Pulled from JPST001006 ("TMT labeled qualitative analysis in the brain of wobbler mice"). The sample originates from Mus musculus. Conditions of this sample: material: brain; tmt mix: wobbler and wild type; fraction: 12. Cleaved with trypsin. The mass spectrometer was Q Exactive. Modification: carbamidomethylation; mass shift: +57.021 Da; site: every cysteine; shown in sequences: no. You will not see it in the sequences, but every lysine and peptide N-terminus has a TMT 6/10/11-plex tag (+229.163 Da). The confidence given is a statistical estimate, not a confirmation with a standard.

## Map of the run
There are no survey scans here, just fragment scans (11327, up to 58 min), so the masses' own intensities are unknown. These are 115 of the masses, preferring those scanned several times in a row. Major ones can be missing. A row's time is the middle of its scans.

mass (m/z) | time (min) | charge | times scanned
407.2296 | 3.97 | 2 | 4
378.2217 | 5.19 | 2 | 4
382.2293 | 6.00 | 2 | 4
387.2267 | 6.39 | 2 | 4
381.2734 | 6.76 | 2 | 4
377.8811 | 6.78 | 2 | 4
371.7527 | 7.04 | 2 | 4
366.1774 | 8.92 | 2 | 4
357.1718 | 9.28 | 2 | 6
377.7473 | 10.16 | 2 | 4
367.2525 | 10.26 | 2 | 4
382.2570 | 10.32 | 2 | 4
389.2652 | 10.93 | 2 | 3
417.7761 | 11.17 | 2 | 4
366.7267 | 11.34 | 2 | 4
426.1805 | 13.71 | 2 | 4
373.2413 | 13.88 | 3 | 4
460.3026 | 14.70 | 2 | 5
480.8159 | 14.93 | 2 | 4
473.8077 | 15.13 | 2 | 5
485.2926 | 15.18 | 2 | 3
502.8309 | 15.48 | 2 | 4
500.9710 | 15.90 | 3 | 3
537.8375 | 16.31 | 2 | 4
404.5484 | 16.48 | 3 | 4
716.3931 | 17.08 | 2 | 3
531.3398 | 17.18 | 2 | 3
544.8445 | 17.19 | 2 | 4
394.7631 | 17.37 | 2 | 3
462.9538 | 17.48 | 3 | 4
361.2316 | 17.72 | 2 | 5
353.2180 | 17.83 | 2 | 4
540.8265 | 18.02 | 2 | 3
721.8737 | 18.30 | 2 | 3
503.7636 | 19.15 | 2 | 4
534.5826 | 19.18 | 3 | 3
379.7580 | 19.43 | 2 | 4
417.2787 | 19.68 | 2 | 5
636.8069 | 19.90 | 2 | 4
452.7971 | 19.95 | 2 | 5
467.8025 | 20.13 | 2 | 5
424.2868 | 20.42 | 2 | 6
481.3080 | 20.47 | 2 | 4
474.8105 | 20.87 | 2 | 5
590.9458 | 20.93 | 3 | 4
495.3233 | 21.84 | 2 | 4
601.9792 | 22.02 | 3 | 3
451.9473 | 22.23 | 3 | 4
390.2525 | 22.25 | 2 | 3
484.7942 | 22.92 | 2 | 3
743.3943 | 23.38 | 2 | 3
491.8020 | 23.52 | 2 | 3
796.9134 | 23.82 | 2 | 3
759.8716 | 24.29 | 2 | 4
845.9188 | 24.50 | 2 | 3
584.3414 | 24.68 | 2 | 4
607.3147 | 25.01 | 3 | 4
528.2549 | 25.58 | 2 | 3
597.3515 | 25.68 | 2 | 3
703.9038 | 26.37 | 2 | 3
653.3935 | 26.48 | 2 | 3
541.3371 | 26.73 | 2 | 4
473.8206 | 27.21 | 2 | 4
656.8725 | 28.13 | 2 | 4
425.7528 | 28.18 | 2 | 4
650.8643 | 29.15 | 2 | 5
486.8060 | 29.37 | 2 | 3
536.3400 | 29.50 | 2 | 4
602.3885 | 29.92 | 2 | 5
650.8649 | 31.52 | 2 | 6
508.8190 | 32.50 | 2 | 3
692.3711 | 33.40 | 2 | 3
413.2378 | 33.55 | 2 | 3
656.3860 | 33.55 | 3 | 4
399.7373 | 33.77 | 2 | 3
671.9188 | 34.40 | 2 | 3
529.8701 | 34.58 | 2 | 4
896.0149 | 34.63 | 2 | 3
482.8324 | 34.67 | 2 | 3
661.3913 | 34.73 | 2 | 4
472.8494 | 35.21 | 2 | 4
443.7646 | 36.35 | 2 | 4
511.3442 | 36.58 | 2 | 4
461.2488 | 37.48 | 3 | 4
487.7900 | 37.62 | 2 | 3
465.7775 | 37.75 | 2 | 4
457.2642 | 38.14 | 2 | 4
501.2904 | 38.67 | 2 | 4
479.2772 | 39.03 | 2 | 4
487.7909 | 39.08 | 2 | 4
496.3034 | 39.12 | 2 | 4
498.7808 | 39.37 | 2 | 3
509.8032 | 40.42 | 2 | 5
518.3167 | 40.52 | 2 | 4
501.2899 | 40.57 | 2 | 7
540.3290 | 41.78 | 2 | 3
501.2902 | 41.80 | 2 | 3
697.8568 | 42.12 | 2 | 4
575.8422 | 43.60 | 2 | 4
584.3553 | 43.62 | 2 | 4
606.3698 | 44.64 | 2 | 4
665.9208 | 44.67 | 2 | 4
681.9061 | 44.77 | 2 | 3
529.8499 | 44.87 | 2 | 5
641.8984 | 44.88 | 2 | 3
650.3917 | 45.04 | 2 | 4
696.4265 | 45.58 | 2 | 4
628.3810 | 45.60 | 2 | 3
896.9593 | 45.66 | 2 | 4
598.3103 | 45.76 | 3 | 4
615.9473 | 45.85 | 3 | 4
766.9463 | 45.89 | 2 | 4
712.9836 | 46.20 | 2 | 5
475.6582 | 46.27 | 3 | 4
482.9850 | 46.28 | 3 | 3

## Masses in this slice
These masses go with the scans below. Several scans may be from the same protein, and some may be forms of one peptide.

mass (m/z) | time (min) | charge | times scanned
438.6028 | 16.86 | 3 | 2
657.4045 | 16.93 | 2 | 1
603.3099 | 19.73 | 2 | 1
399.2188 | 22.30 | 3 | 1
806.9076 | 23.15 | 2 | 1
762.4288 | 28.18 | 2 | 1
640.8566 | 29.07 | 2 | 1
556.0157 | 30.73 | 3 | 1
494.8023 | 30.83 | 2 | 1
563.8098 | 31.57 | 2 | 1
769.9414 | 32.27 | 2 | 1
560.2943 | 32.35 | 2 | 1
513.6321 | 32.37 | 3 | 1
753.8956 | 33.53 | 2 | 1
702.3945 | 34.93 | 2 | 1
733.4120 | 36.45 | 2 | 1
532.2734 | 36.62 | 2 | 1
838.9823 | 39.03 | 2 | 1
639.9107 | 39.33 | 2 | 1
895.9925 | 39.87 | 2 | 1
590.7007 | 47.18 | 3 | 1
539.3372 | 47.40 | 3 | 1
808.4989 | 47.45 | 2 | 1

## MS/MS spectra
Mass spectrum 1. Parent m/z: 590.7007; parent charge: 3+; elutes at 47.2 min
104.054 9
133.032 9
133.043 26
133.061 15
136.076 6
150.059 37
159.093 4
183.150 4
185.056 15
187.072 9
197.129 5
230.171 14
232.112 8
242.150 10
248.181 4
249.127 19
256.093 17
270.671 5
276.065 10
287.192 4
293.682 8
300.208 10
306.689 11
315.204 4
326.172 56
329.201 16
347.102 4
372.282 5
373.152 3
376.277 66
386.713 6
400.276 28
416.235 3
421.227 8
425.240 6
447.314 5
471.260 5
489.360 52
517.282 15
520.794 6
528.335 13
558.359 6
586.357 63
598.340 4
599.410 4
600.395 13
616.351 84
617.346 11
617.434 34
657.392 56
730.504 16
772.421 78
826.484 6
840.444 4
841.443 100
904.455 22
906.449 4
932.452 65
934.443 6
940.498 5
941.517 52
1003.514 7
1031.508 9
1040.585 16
First choice: GETVPLDVLQIK (99%)
Peak annotations:
intact tag	230.17
b1	287.19
internal-PLD	326.17
y1	376.28
b2	416.24
internal-VPLD	425.24
y2	489.36
b3	517.28
b4-H2O	598.34
y3-H2O	599.41
y3-NH3	600.40
b4	616.35
y4	730.50
b6	826.48
b7	941.52
b8	1040.59

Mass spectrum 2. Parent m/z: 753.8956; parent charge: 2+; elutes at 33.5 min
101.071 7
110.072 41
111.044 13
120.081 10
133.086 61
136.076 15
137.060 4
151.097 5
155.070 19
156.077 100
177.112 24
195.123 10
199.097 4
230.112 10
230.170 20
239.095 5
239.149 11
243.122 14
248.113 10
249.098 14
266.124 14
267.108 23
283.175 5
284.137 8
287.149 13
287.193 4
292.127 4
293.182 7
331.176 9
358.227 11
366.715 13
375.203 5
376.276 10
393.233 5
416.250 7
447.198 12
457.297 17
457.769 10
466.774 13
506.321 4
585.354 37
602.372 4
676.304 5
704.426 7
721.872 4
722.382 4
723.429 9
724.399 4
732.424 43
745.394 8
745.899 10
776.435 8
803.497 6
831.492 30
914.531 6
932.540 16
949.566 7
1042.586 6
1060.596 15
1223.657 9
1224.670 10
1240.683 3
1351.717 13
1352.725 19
First choice: GAVQFVTQYQH (99%)
Peak annotations:
imm(Q)	101.07
imm(H)	110.07
imm(F)	120.08
imm(Y)	136.08
y1	156.08
internal-TQ	230.11
intact tag	230.17
y2-H2O	266.12
y2-NH3	267.11
y2	284.14
b1	287.19
internal-QY	292.13
b2	358.23
internal-VQF	375.20
y3	447.20
b3	457.30
b4	585.35
y5	676.30
a5	704.43
b5	732.42
a6	803.50
b6	831.49
b7-H2O	914.53
b7	932.54
b8-H2O	1042.59
b8	1060.60
b9	1223.66
b9 13C	1224.67
b10	1351.72
b10 13C	1352.73

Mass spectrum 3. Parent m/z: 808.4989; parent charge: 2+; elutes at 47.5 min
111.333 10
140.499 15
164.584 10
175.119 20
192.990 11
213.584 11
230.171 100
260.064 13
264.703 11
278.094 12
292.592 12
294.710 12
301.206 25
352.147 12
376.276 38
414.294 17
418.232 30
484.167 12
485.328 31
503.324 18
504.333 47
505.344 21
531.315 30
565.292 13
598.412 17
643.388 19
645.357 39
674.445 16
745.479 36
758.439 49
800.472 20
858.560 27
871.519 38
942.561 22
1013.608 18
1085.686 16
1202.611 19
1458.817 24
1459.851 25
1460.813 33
First choice: GMINIIAAVQK (99%)
Peak annotations:
intact tag	230.17
y1	376.28
b2	418.23
a3	503.32
y2	504.33
b3	531.32
b4	645.36
y4	674.45
y5	745.48
b5	758.44
y6	858.56
b6	871.52
b7	942.56
b8	1013.61
y8	1085.69

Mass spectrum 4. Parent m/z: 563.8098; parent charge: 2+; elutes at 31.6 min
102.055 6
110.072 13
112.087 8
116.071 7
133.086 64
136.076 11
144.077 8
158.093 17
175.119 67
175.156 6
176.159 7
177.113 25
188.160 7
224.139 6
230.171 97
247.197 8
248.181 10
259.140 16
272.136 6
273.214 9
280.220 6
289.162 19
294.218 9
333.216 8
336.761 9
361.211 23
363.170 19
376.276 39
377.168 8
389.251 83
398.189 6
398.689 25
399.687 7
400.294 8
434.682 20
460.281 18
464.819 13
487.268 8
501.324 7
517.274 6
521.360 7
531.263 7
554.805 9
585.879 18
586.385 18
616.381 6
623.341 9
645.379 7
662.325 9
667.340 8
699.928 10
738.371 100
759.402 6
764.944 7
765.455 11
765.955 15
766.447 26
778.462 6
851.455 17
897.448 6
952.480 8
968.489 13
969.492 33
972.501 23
First choice: unknown

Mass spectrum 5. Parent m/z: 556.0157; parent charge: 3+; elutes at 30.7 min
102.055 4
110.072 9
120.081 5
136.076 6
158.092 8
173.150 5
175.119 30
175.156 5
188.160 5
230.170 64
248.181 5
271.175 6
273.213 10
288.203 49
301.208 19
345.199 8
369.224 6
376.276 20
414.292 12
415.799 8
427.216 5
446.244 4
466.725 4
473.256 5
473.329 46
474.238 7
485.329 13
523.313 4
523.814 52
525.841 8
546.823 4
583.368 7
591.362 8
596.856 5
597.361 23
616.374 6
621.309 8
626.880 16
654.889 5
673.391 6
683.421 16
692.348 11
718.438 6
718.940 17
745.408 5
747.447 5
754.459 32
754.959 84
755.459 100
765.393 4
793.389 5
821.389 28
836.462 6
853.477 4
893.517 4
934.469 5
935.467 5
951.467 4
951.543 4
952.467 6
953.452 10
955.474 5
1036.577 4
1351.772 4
First choice: ALAMGYKPK (99%)
Peak annotations:
imm(Y)	136.08
intact tag	230.17
a1	273.21
b1	301.21
y1	376.28
b2	414.29
y3²⁺	415.80
y2	473.33
b3	485.33
y5²⁺	525.84
y6²⁺	591.36
b7²⁺	597.36
b4	616.37
y7²⁺	626.88
b5	673.39
y8²⁺	683.42
b6	836.46
Probably mixed in: DEFAELR (2+, m/z 554.79): y1 175.12, y2 288.20, b2 474.24, b3 621.31, b4 692.35, b5 821.39, b6 934.47

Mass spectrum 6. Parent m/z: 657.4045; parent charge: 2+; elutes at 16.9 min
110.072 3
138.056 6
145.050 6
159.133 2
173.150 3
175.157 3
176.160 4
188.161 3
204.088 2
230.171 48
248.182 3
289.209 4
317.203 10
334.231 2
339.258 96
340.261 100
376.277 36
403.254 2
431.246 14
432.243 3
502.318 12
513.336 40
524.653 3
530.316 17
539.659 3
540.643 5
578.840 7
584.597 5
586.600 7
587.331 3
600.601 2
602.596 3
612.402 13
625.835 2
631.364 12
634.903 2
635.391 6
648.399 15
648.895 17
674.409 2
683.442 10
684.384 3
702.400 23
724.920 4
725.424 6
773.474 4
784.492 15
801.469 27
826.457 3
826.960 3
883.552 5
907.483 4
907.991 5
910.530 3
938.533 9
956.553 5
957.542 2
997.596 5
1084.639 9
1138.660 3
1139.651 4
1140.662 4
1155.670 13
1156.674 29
First choice: SNVTAVHK (99%)
Peak annotations:
imm(H)	110.07
intact tag	230.17
a1	289.21
b1	317.20
y1	376.28
a2	403.25
b2	431.25
a3	502.32
y2	513.34
b3	530.32
y3	612.40
b4	631.36
prec-H2O²⁺	648.40
prec-NH3²⁺	648.90
a5	674.41
y4	683.44
b5-H2O	684.38
b5	702.40
a6	773.47
y5	784.49
b6	801.47
y6	883.55
a7	910.53
b7	938.53
y7	997.60

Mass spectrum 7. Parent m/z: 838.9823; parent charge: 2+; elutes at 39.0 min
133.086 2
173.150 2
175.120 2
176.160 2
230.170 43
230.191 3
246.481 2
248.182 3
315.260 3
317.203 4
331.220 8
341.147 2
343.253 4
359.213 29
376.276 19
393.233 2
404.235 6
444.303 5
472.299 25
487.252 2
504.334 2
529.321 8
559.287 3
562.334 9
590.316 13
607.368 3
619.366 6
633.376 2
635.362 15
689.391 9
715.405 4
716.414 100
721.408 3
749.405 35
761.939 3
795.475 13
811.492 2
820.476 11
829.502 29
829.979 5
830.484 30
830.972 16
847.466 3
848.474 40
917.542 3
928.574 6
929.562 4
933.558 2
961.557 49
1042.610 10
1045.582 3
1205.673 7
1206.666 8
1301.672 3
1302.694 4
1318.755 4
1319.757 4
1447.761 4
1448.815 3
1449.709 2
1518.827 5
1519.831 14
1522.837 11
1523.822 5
First choice: ELYNVLPGGEK (99%)
Peak annotations:
intact tag	230.17
a1	331.22
internal-PGGE	341.15
b1	359.21
y1	376.28
a2	444.30
b2	472.30
y3	562.33
a3	607.37
y4	619.37
b3	635.36
y5	716.41
a4	721.41
b4	749.41
y6-H2O	811.49
a5	820.48
y6	829.50
prec-H2O²⁺	829.98
b5	848.47
y7	928.57
a6	933.56
b6	961.56
y8	1042.61
y9	1205.67
y9 13C	1206.67
y10	1318.76
y10 13C	1319.76

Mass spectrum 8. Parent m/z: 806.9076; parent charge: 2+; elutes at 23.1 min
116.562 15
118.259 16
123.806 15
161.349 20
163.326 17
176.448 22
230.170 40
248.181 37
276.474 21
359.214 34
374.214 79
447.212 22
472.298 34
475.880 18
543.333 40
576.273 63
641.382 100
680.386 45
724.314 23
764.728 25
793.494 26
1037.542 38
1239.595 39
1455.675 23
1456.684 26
First choice: ELAHLEDSDQAR (99%)
Peak annotations:
intact tag	230.17
b1	359.21
y3	374.21
b2	472.30
b3	543.33
y5	576.27
b4	680.39
b7	1037.54
b9	1239.60

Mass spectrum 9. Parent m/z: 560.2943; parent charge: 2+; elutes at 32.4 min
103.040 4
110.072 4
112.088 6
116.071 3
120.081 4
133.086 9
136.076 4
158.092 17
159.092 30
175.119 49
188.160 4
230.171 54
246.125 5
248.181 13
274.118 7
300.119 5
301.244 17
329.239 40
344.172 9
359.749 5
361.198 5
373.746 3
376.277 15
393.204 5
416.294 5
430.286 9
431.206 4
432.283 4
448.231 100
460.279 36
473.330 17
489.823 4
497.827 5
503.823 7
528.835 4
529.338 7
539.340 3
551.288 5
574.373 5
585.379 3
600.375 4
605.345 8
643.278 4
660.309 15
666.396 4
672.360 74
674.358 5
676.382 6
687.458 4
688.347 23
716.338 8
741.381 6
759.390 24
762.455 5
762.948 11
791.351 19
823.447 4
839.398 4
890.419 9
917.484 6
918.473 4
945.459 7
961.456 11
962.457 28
First choice: VMPDSWR (99%)
Peak annotations:
imm(R-NH3)	112.09
y1-NH3	158.09
imm(W)	159.09
y1	175.12
intact tag	230.17
internal-SW-CO	246.13
internal-SW	274.12
internal-PDS	300.12
a1	301.24
b1	329.24
y2-NH3	344.17
y2	361.20
y3-NH3	431.21
a2	432.28
y3	448.23
b2	460.28
a3	529.34
prec-H2O²⁺	551.29
y5-NH3	643.28
y5	660.31
b4	672.36
b5-H2O	741.38
b5	759.39
y6	791.35

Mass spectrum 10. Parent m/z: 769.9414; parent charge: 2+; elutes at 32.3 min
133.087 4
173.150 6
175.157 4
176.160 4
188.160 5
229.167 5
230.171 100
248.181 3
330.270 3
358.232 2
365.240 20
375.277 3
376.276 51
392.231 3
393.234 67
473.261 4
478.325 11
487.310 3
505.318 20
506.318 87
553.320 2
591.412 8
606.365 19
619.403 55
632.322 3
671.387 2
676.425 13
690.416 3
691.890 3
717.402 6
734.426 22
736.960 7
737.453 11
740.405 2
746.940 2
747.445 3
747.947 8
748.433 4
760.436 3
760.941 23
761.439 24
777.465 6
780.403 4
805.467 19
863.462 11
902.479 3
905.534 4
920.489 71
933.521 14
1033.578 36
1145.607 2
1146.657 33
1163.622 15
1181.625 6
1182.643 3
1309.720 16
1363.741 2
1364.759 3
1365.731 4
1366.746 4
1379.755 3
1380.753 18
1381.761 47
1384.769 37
First choice: YLIGEQTEK (99%)
Peak annotations:
intact tag	230.17
a1	365.24
y1	376.28
b1	393.23
a2	478.33
y2-H2O	487.31
y2	505.32
b2	506.32
a3	591.41
y3	606.37
b3	619.40
b4	676.43
y4-NH3	717.40
y4	734.43
prec-H2O²⁺	760.94
prec-NH3²⁺	761.44
b5	805.47
y5	863.46
y6-H2O	902.48
a6	905.53
y6	920.49
b6	933.52
y7	1033.58
b8-H2O	1145.61
y8	1146.66
b8	1163.62

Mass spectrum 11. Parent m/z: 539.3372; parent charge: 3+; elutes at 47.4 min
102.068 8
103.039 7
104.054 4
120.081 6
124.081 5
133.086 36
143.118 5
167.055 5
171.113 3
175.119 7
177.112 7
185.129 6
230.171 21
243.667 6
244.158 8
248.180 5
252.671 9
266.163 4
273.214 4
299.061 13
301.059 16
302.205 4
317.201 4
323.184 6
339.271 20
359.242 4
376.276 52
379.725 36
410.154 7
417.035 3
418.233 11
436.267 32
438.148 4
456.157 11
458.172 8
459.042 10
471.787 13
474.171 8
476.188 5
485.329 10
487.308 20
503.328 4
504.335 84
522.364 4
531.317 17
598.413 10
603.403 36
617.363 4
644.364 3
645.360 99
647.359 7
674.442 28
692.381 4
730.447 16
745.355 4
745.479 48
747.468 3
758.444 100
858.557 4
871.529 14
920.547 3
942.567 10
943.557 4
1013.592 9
The same neutral mass as scan 3, in a different charge state and at about the same time. The peaks in common include scan 3's b6, b7, b8, y1, y2, y4, y5 and y6.
First choice: GMINIIAAVQK (99%)
Peak annotations:
imm(M)	104.05
internal-AV-CO	143.12
internal-AV	171.11
internal-IA	185.13
intact tag	230.17
y2-NH3²⁺	244.16
y2²⁺	252.67
y3²⁺	302.21
y1	376.28
b2	418.23
y2-NH3	487.31
a3	503.33
y2	504.34
b3	531.32
y3	603.40
a4	617.36
b4	645.36
y4	674.44
a5	730.45
y5	745.48
b5	758.44
y6	858.56
b6	871.53
b7	942.57
b8	1013.59

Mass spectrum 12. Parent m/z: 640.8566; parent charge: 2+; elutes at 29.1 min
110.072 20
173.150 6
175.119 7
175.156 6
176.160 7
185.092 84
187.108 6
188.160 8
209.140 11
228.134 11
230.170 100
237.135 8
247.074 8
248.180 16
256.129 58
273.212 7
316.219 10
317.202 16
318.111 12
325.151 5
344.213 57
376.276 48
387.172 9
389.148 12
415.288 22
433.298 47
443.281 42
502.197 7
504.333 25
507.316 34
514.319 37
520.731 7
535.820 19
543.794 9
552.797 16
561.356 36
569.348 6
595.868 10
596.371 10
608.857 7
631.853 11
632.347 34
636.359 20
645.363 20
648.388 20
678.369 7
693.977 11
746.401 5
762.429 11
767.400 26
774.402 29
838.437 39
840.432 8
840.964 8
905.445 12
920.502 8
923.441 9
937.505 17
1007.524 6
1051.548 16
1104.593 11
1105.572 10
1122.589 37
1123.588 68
First choice: NVAMEMK (99%)
Peak annotations:
intact tag	230.17
a1	316.22
b1	344.21
y1	376.28
a2	415.29
b2	443.28
y2	507.32
b3	514.32
prec-H2O²⁺	631.85
prec-NH3²⁺	632.35
y3	636.36
b4	645.36
y4	767.40
b5	774.40
y5	838.44
b6	905.45
y6	937.51

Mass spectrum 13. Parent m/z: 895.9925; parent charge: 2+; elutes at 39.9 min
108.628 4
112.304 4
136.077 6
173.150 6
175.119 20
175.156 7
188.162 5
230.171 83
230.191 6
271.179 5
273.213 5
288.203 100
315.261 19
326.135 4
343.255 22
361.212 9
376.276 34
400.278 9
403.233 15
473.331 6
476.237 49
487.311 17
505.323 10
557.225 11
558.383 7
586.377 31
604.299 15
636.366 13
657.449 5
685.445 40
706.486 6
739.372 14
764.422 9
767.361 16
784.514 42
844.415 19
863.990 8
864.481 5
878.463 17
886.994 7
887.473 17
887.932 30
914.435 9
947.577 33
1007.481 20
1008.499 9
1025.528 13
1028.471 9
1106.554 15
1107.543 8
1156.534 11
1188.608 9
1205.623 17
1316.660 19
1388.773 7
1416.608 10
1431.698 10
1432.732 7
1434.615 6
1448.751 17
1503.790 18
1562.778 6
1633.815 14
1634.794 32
First choice: IGSVVVYPTQDDLR (99%)
Peak annotations:
imm(Y)	136.08
y1	175.12
intact tag	230.17
y2-NH3	271.18
y2	288.20
a1	315.26
b1	343.26
b2	400.28
y3	403.23
b3	487.31
internal-PTQDD	557.23
a4	558.38
b4	586.38
a5	657.45
b5	685.45
b6	784.51
y7	844.42
prec-H2O²⁺	886.99
b7	947.58
y8	1007.48
y9	1106.55
y10	1205.62
b11	1388.77
y13	1448.75
b12	1503.79

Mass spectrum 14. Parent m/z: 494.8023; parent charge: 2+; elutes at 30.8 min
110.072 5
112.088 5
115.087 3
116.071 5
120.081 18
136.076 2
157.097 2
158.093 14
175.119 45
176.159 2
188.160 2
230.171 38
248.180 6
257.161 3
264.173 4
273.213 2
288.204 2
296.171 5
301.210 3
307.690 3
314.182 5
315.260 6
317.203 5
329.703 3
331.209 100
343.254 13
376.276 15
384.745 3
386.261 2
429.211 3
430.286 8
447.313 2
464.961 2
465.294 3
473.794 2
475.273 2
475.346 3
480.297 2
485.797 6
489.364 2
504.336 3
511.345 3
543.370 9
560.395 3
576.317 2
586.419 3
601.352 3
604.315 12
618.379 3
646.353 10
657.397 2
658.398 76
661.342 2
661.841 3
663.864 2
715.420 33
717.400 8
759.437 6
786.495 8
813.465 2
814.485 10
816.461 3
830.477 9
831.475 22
First choice: not identified

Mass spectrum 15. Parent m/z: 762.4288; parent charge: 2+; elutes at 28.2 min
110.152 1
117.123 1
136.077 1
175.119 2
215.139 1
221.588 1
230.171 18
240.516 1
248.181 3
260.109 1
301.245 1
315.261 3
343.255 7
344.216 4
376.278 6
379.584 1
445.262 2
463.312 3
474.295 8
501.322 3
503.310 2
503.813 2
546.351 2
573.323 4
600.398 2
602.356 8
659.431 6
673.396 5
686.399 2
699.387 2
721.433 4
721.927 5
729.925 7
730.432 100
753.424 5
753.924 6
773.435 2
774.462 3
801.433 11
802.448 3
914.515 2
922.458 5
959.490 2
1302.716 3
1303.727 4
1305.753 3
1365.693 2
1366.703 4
First choice: NTQLDLM(ox)SK (99%)
Peak annotations:
intact tag	230.17
b1	344.22
y1	376.28
b2	445.26
y2	463.31
y3-CH4SO	546.35
b3	573.32
y4-CH4SO	659.43
b4	686.40
prec-CH4SO²⁺	730.43
prec-H2O²⁺	753.42
prec-NH3²⁺	753.92
a5	773.44
y5-CH4SO	774.46
b5	801.43
b6	914.52

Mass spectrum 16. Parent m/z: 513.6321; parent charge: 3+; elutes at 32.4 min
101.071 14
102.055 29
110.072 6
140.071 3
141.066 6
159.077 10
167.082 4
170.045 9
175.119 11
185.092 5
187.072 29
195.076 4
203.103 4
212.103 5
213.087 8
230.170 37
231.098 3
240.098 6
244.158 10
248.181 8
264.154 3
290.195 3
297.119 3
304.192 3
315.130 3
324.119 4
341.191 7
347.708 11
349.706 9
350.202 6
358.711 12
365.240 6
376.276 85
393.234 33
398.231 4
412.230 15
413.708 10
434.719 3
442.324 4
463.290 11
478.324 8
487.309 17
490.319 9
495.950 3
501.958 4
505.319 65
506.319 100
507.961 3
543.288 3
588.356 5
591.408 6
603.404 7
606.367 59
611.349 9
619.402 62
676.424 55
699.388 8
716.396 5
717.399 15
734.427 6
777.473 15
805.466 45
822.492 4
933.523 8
The same neutral mass as scan 10, at another charge and at about the same time. Recurring here: that scan's b3, b4, b5, b6, y1, y2, y3 and y4.
First choice: YLIGEQTEK (99%)
Peak annotations:
imm(Q)	101.07
imm(E)	102.06
internal-GE-CO	159.08
internal-GE	187.07
internal-TE-CO	203.10
internal-TE-H2O	213.09
intact tag	230.17
internal-TE	231.10
y2-H2O²⁺	244.16
internal-GEQ-H2O	297.12
internal-GEQ	315.13
y4-H2O²⁺	358.71
a1	365.24
y1	376.28
b1	393.23
a2	478.32
y2-H2O	487.31
y2	505.32
b2	506.32
prec-NH3³⁺	507.96
y3-H2O	588.36
a3	591.41
y3	606.37
b3	619.40
b4	676.42
y4-NH3	717.40
y4	734.43
a5	777.47
b5	805.47
b6	933.52

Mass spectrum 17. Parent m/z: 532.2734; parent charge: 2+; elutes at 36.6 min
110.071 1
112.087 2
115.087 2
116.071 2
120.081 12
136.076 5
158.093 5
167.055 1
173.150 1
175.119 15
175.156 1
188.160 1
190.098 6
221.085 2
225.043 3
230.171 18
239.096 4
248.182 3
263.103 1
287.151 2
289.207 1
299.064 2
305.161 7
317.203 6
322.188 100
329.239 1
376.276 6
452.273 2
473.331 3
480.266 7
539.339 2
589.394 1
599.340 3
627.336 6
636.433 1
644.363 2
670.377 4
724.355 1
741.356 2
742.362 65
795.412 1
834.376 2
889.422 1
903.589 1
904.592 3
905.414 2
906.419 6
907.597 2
First choice: SHSNSFR (65%) / none of these (35%)
Peak annotations:
imm(H)	110.07
imm(R-NH3)	112.09
imm(F)	120.08
y1-NH3	158.09
y1	175.12
intact tag	230.17
a1	289.21
y2-NH3	305.16
b1	317.20
y2	322.19
b5-H2O	724.36
b5	742.36

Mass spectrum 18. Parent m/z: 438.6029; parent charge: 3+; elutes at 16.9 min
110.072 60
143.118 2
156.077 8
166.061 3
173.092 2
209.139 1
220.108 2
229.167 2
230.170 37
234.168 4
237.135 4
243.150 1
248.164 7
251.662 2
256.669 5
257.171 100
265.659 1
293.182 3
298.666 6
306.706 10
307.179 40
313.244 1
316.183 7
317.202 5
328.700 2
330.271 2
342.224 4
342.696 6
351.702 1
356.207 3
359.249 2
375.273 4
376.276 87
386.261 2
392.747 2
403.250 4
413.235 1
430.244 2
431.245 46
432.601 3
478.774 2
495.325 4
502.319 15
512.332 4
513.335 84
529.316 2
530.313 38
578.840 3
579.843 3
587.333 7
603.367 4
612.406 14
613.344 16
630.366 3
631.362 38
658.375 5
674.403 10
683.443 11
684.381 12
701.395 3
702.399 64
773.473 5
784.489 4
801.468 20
The same neutral mass as scan 6, in a different charge state and at about the same time. Recurring here: that scan's b4, b5, b6, y1, y2, y3, y4 and y5.
First choice: SNVTAVHK (99%)
Peak annotations:
imm(H)	110.07
internal-TA	173.09
internal-VH-CO	209.14
intact tag	230.17
internal-VH	237.14
y2²⁺	257.17
y3²⁺	306.71
b1	317.20
y4²⁺	342.22
y1-NH3	359.25
y1	376.28
y5²⁺	392.75
a2	403.25
b2-H2O	413.24
b2	431.25
prec-H2O³⁺	432.60
y2-H2O	495.33
a3	502.32
y2	513.34
b3	530.31
a4	603.37
y3	612.41
b4	631.36
a5	674.40
y4	683.44
b5	702.40
a6	773.47
y5	784.49
b6	801.47

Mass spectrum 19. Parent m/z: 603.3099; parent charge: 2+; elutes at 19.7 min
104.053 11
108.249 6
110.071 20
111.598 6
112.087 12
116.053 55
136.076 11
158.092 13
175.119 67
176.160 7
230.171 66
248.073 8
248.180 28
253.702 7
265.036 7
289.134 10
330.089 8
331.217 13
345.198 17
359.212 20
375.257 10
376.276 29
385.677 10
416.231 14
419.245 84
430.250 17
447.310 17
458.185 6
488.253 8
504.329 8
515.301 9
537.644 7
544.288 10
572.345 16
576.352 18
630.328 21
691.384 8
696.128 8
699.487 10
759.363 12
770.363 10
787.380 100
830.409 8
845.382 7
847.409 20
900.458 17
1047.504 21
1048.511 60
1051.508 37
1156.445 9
First choice: EANQDLMR (80%) / EANQDIMR (15%)
Leucine and isoleucine cannot be told apart here.
Peak annotations for the first candidate:
imm(M)	104.05
imm(R-NH3)	112.09
y1-NH3	158.09
y1	175.12
intact tag	230.17
y2-NH3	289.13
a1	331.22
b1	359.21
y3	419.25
b2	430.25
b3	544.29
b5-NH3	770.36
b5	787.38
y7	847.41
b6	900.46

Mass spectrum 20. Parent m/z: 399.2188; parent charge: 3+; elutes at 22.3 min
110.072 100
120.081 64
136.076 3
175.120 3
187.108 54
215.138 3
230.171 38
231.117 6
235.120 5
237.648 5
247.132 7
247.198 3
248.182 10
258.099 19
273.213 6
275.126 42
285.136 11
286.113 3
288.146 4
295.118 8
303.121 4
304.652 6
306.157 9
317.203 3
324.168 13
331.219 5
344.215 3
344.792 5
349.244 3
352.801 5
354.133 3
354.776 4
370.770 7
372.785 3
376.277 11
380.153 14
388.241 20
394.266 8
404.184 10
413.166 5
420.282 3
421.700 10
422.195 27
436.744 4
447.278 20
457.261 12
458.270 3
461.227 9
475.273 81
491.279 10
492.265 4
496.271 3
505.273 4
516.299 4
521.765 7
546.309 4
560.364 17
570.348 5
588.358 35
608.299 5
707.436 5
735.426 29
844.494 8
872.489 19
First choice: TGSLFHHPA (99%)
Peak annotations:
imm(H)	110.07
imm(F)	120.08
y2	187.11
intact tag	230.17
y4²⁺	231.12
internal-HP	235.12
internal-HH-CO	247.13
internal-HH	275.13
internal-FH	285.14
y5²⁺	304.65
y3-H2O	306.16
y3	324.17
b1	331.22
b2	388.24
internal-FHH	422.20
b6²⁺	436.74
a3	447.28
b3-H2O	457.26
y4	461.23
b3	475.27
b7-H2O²⁺	496.27
b7²⁺	505.27
a4	560.36
b4-H2O	570.35
b4	588.36
y5	608.30
a5	707.44
b5	735.43
a6	844.49
b6	872.49

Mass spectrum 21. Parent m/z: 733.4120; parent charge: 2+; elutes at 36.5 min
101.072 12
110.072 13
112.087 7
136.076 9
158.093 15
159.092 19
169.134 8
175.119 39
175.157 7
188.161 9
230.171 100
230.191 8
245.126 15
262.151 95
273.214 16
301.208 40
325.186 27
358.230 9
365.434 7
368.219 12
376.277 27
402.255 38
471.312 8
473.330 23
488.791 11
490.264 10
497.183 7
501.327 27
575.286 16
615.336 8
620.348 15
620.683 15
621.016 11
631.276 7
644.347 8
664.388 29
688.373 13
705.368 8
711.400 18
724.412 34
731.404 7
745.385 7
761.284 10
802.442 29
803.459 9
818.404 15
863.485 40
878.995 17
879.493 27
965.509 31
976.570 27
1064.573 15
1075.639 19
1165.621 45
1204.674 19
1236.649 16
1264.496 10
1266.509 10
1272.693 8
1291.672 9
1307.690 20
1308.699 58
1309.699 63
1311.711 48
First choice: ATVYAQLVESR (99%)
Peak annotations:
imm(Q)	101.07
imm(R-NH3)	112.09
imm(Y)	136.08
y1-NH3	158.09
y1	175.12
intact tag	230.17
y2-NH3	245.13
y2	262.15
a1	273.21
b1	301.21
b2	402.26
a3	473.33
y4	490.26
b3	501.33
b4	664.39
prec-H2O²⁺	724.41
y6	731.40
y7	802.44
b6	863.49
y8	965.51
b7	976.57
y9	1064.57
b8	1075.64
y10	1165.62
b9	1204.67

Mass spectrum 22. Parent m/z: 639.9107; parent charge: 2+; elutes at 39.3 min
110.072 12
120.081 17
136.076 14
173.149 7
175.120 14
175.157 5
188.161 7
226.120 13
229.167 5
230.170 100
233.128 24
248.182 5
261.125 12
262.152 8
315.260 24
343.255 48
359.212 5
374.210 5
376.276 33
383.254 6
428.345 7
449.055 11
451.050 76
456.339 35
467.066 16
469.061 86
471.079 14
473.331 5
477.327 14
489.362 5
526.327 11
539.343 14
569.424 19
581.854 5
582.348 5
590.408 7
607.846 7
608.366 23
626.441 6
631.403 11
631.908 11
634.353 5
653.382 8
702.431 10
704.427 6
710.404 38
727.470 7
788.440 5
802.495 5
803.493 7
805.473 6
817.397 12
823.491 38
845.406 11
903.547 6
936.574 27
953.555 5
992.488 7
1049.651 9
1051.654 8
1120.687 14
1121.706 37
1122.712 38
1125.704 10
First choice: LILGNYK (99%)
Peak annotations:
imm(Y)	136.08
intact tag	230.17
a1	315.26
b1	343.26
y1	376.28
a2	428.35
b2	456.34
y2	539.34
b3	569.42
b4	626.44
prec-NH3²⁺	631.40
prec-NH3²⁺ 13C	631.91
y3	653.38
y4	710.40
y5	823.49
b6	903.55
y6	936.57

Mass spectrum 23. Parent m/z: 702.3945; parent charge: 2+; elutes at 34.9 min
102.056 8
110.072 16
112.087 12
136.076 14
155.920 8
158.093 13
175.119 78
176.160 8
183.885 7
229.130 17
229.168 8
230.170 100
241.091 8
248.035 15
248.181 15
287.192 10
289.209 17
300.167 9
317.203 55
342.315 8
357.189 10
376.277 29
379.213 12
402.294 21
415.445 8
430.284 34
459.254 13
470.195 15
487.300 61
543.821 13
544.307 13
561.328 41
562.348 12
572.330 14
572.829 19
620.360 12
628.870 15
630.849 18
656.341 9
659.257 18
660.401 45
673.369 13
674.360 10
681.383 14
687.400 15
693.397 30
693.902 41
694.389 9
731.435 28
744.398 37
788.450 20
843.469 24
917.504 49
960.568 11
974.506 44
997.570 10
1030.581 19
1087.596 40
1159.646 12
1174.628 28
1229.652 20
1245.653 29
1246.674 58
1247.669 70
First choice: SIMVAGELGAAR (99%)
Peak annotations:
imm(E)	102.06
imm(R-NH3)	112.09
y1-NH3	158.09
y1	175.12
y2-NH3	229.13
intact tag	230.17
a1	289.21
y3-NH3	300.17
b1	317.20
y4-NH3	357.19
a2	402.29
b2	430.28
y5	487.30
y11²⁺	544.31
b3	561.33
y7-NH3	656.34
b4	660.40
y7	673.37
prec-H2O²⁺	693.40
prec-H2O²⁺ 13C	693.90
b5	731.44
y8	744.40
b6	788.45
y9	843.47
b7	917.50
y10	974.51
b8	1030.58
b9	1087.60
b11	1229.65

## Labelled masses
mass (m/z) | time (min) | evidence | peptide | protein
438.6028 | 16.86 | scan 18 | SNVTAVHK | Idh3a
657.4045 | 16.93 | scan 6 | SNVTAVHK | Idh3a
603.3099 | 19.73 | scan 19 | EANQDLMR (I or L uncertain) | Tmem132b
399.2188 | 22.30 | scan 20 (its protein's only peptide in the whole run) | TGSLFHHPA | Prodh (rests on one peptide)
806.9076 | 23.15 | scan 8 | ELAHLEDSDQAR | Dip2a
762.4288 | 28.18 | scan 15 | NTQLDLM(ox)SK | Agk
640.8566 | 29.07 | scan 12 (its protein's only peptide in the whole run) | NVAMEMK | Adcy1 (rests on one peptide)
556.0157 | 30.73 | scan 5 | ALAMGYKPK | Hadhb
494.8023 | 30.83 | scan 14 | no label | -
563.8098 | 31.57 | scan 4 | no label | -
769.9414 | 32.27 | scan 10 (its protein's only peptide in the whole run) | YLIGEQTEK | Pde1a (rests on one peptide)
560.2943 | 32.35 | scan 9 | VMPDSWR | Abhd16a
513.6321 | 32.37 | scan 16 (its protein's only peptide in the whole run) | YLIGEQTEK | Pde1a (rests on one peptide)
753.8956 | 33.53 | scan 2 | GAVQFVTQYQH | Sec23a
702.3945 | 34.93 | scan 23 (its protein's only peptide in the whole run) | SIMVAGELGAAR | Hcfc1 (rests on one peptide)
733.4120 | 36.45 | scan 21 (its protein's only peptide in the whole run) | ATVYAQLVESR | Prmt7 (rests on one peptide)
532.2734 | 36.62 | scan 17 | SHSNSFR (uncertain) | Ptpra, if the peptide is right
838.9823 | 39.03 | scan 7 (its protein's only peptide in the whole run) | ELYNVLPGGEK | Fbxl16 (rests on one peptide)
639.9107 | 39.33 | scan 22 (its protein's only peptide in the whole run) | LILGNYK | Acsl4 (or a close relative) (rests on one peptide)
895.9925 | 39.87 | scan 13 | IGSVVVYPTQDDLR | Tmem132b
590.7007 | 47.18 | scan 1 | GETVPLDVLQIK | Agk
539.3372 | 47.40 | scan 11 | GMINIIAAVQK | Ptpra
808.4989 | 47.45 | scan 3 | GMINIIAAVQK | Ptpra

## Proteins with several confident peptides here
- Scans 1 and 15: 2 peptides of Acylglycerol kinase, mitochondrial (Agk, Q9ESW4). These scans cover residues 185-196 and 318-326 of its 421 residues.
- Scans 13 and 19: 2 peptides of Transmembrane protein 132B (Tmem132b, F7BAB2). These scans cover residues 58-65 and 262-275 of its 1078 residues.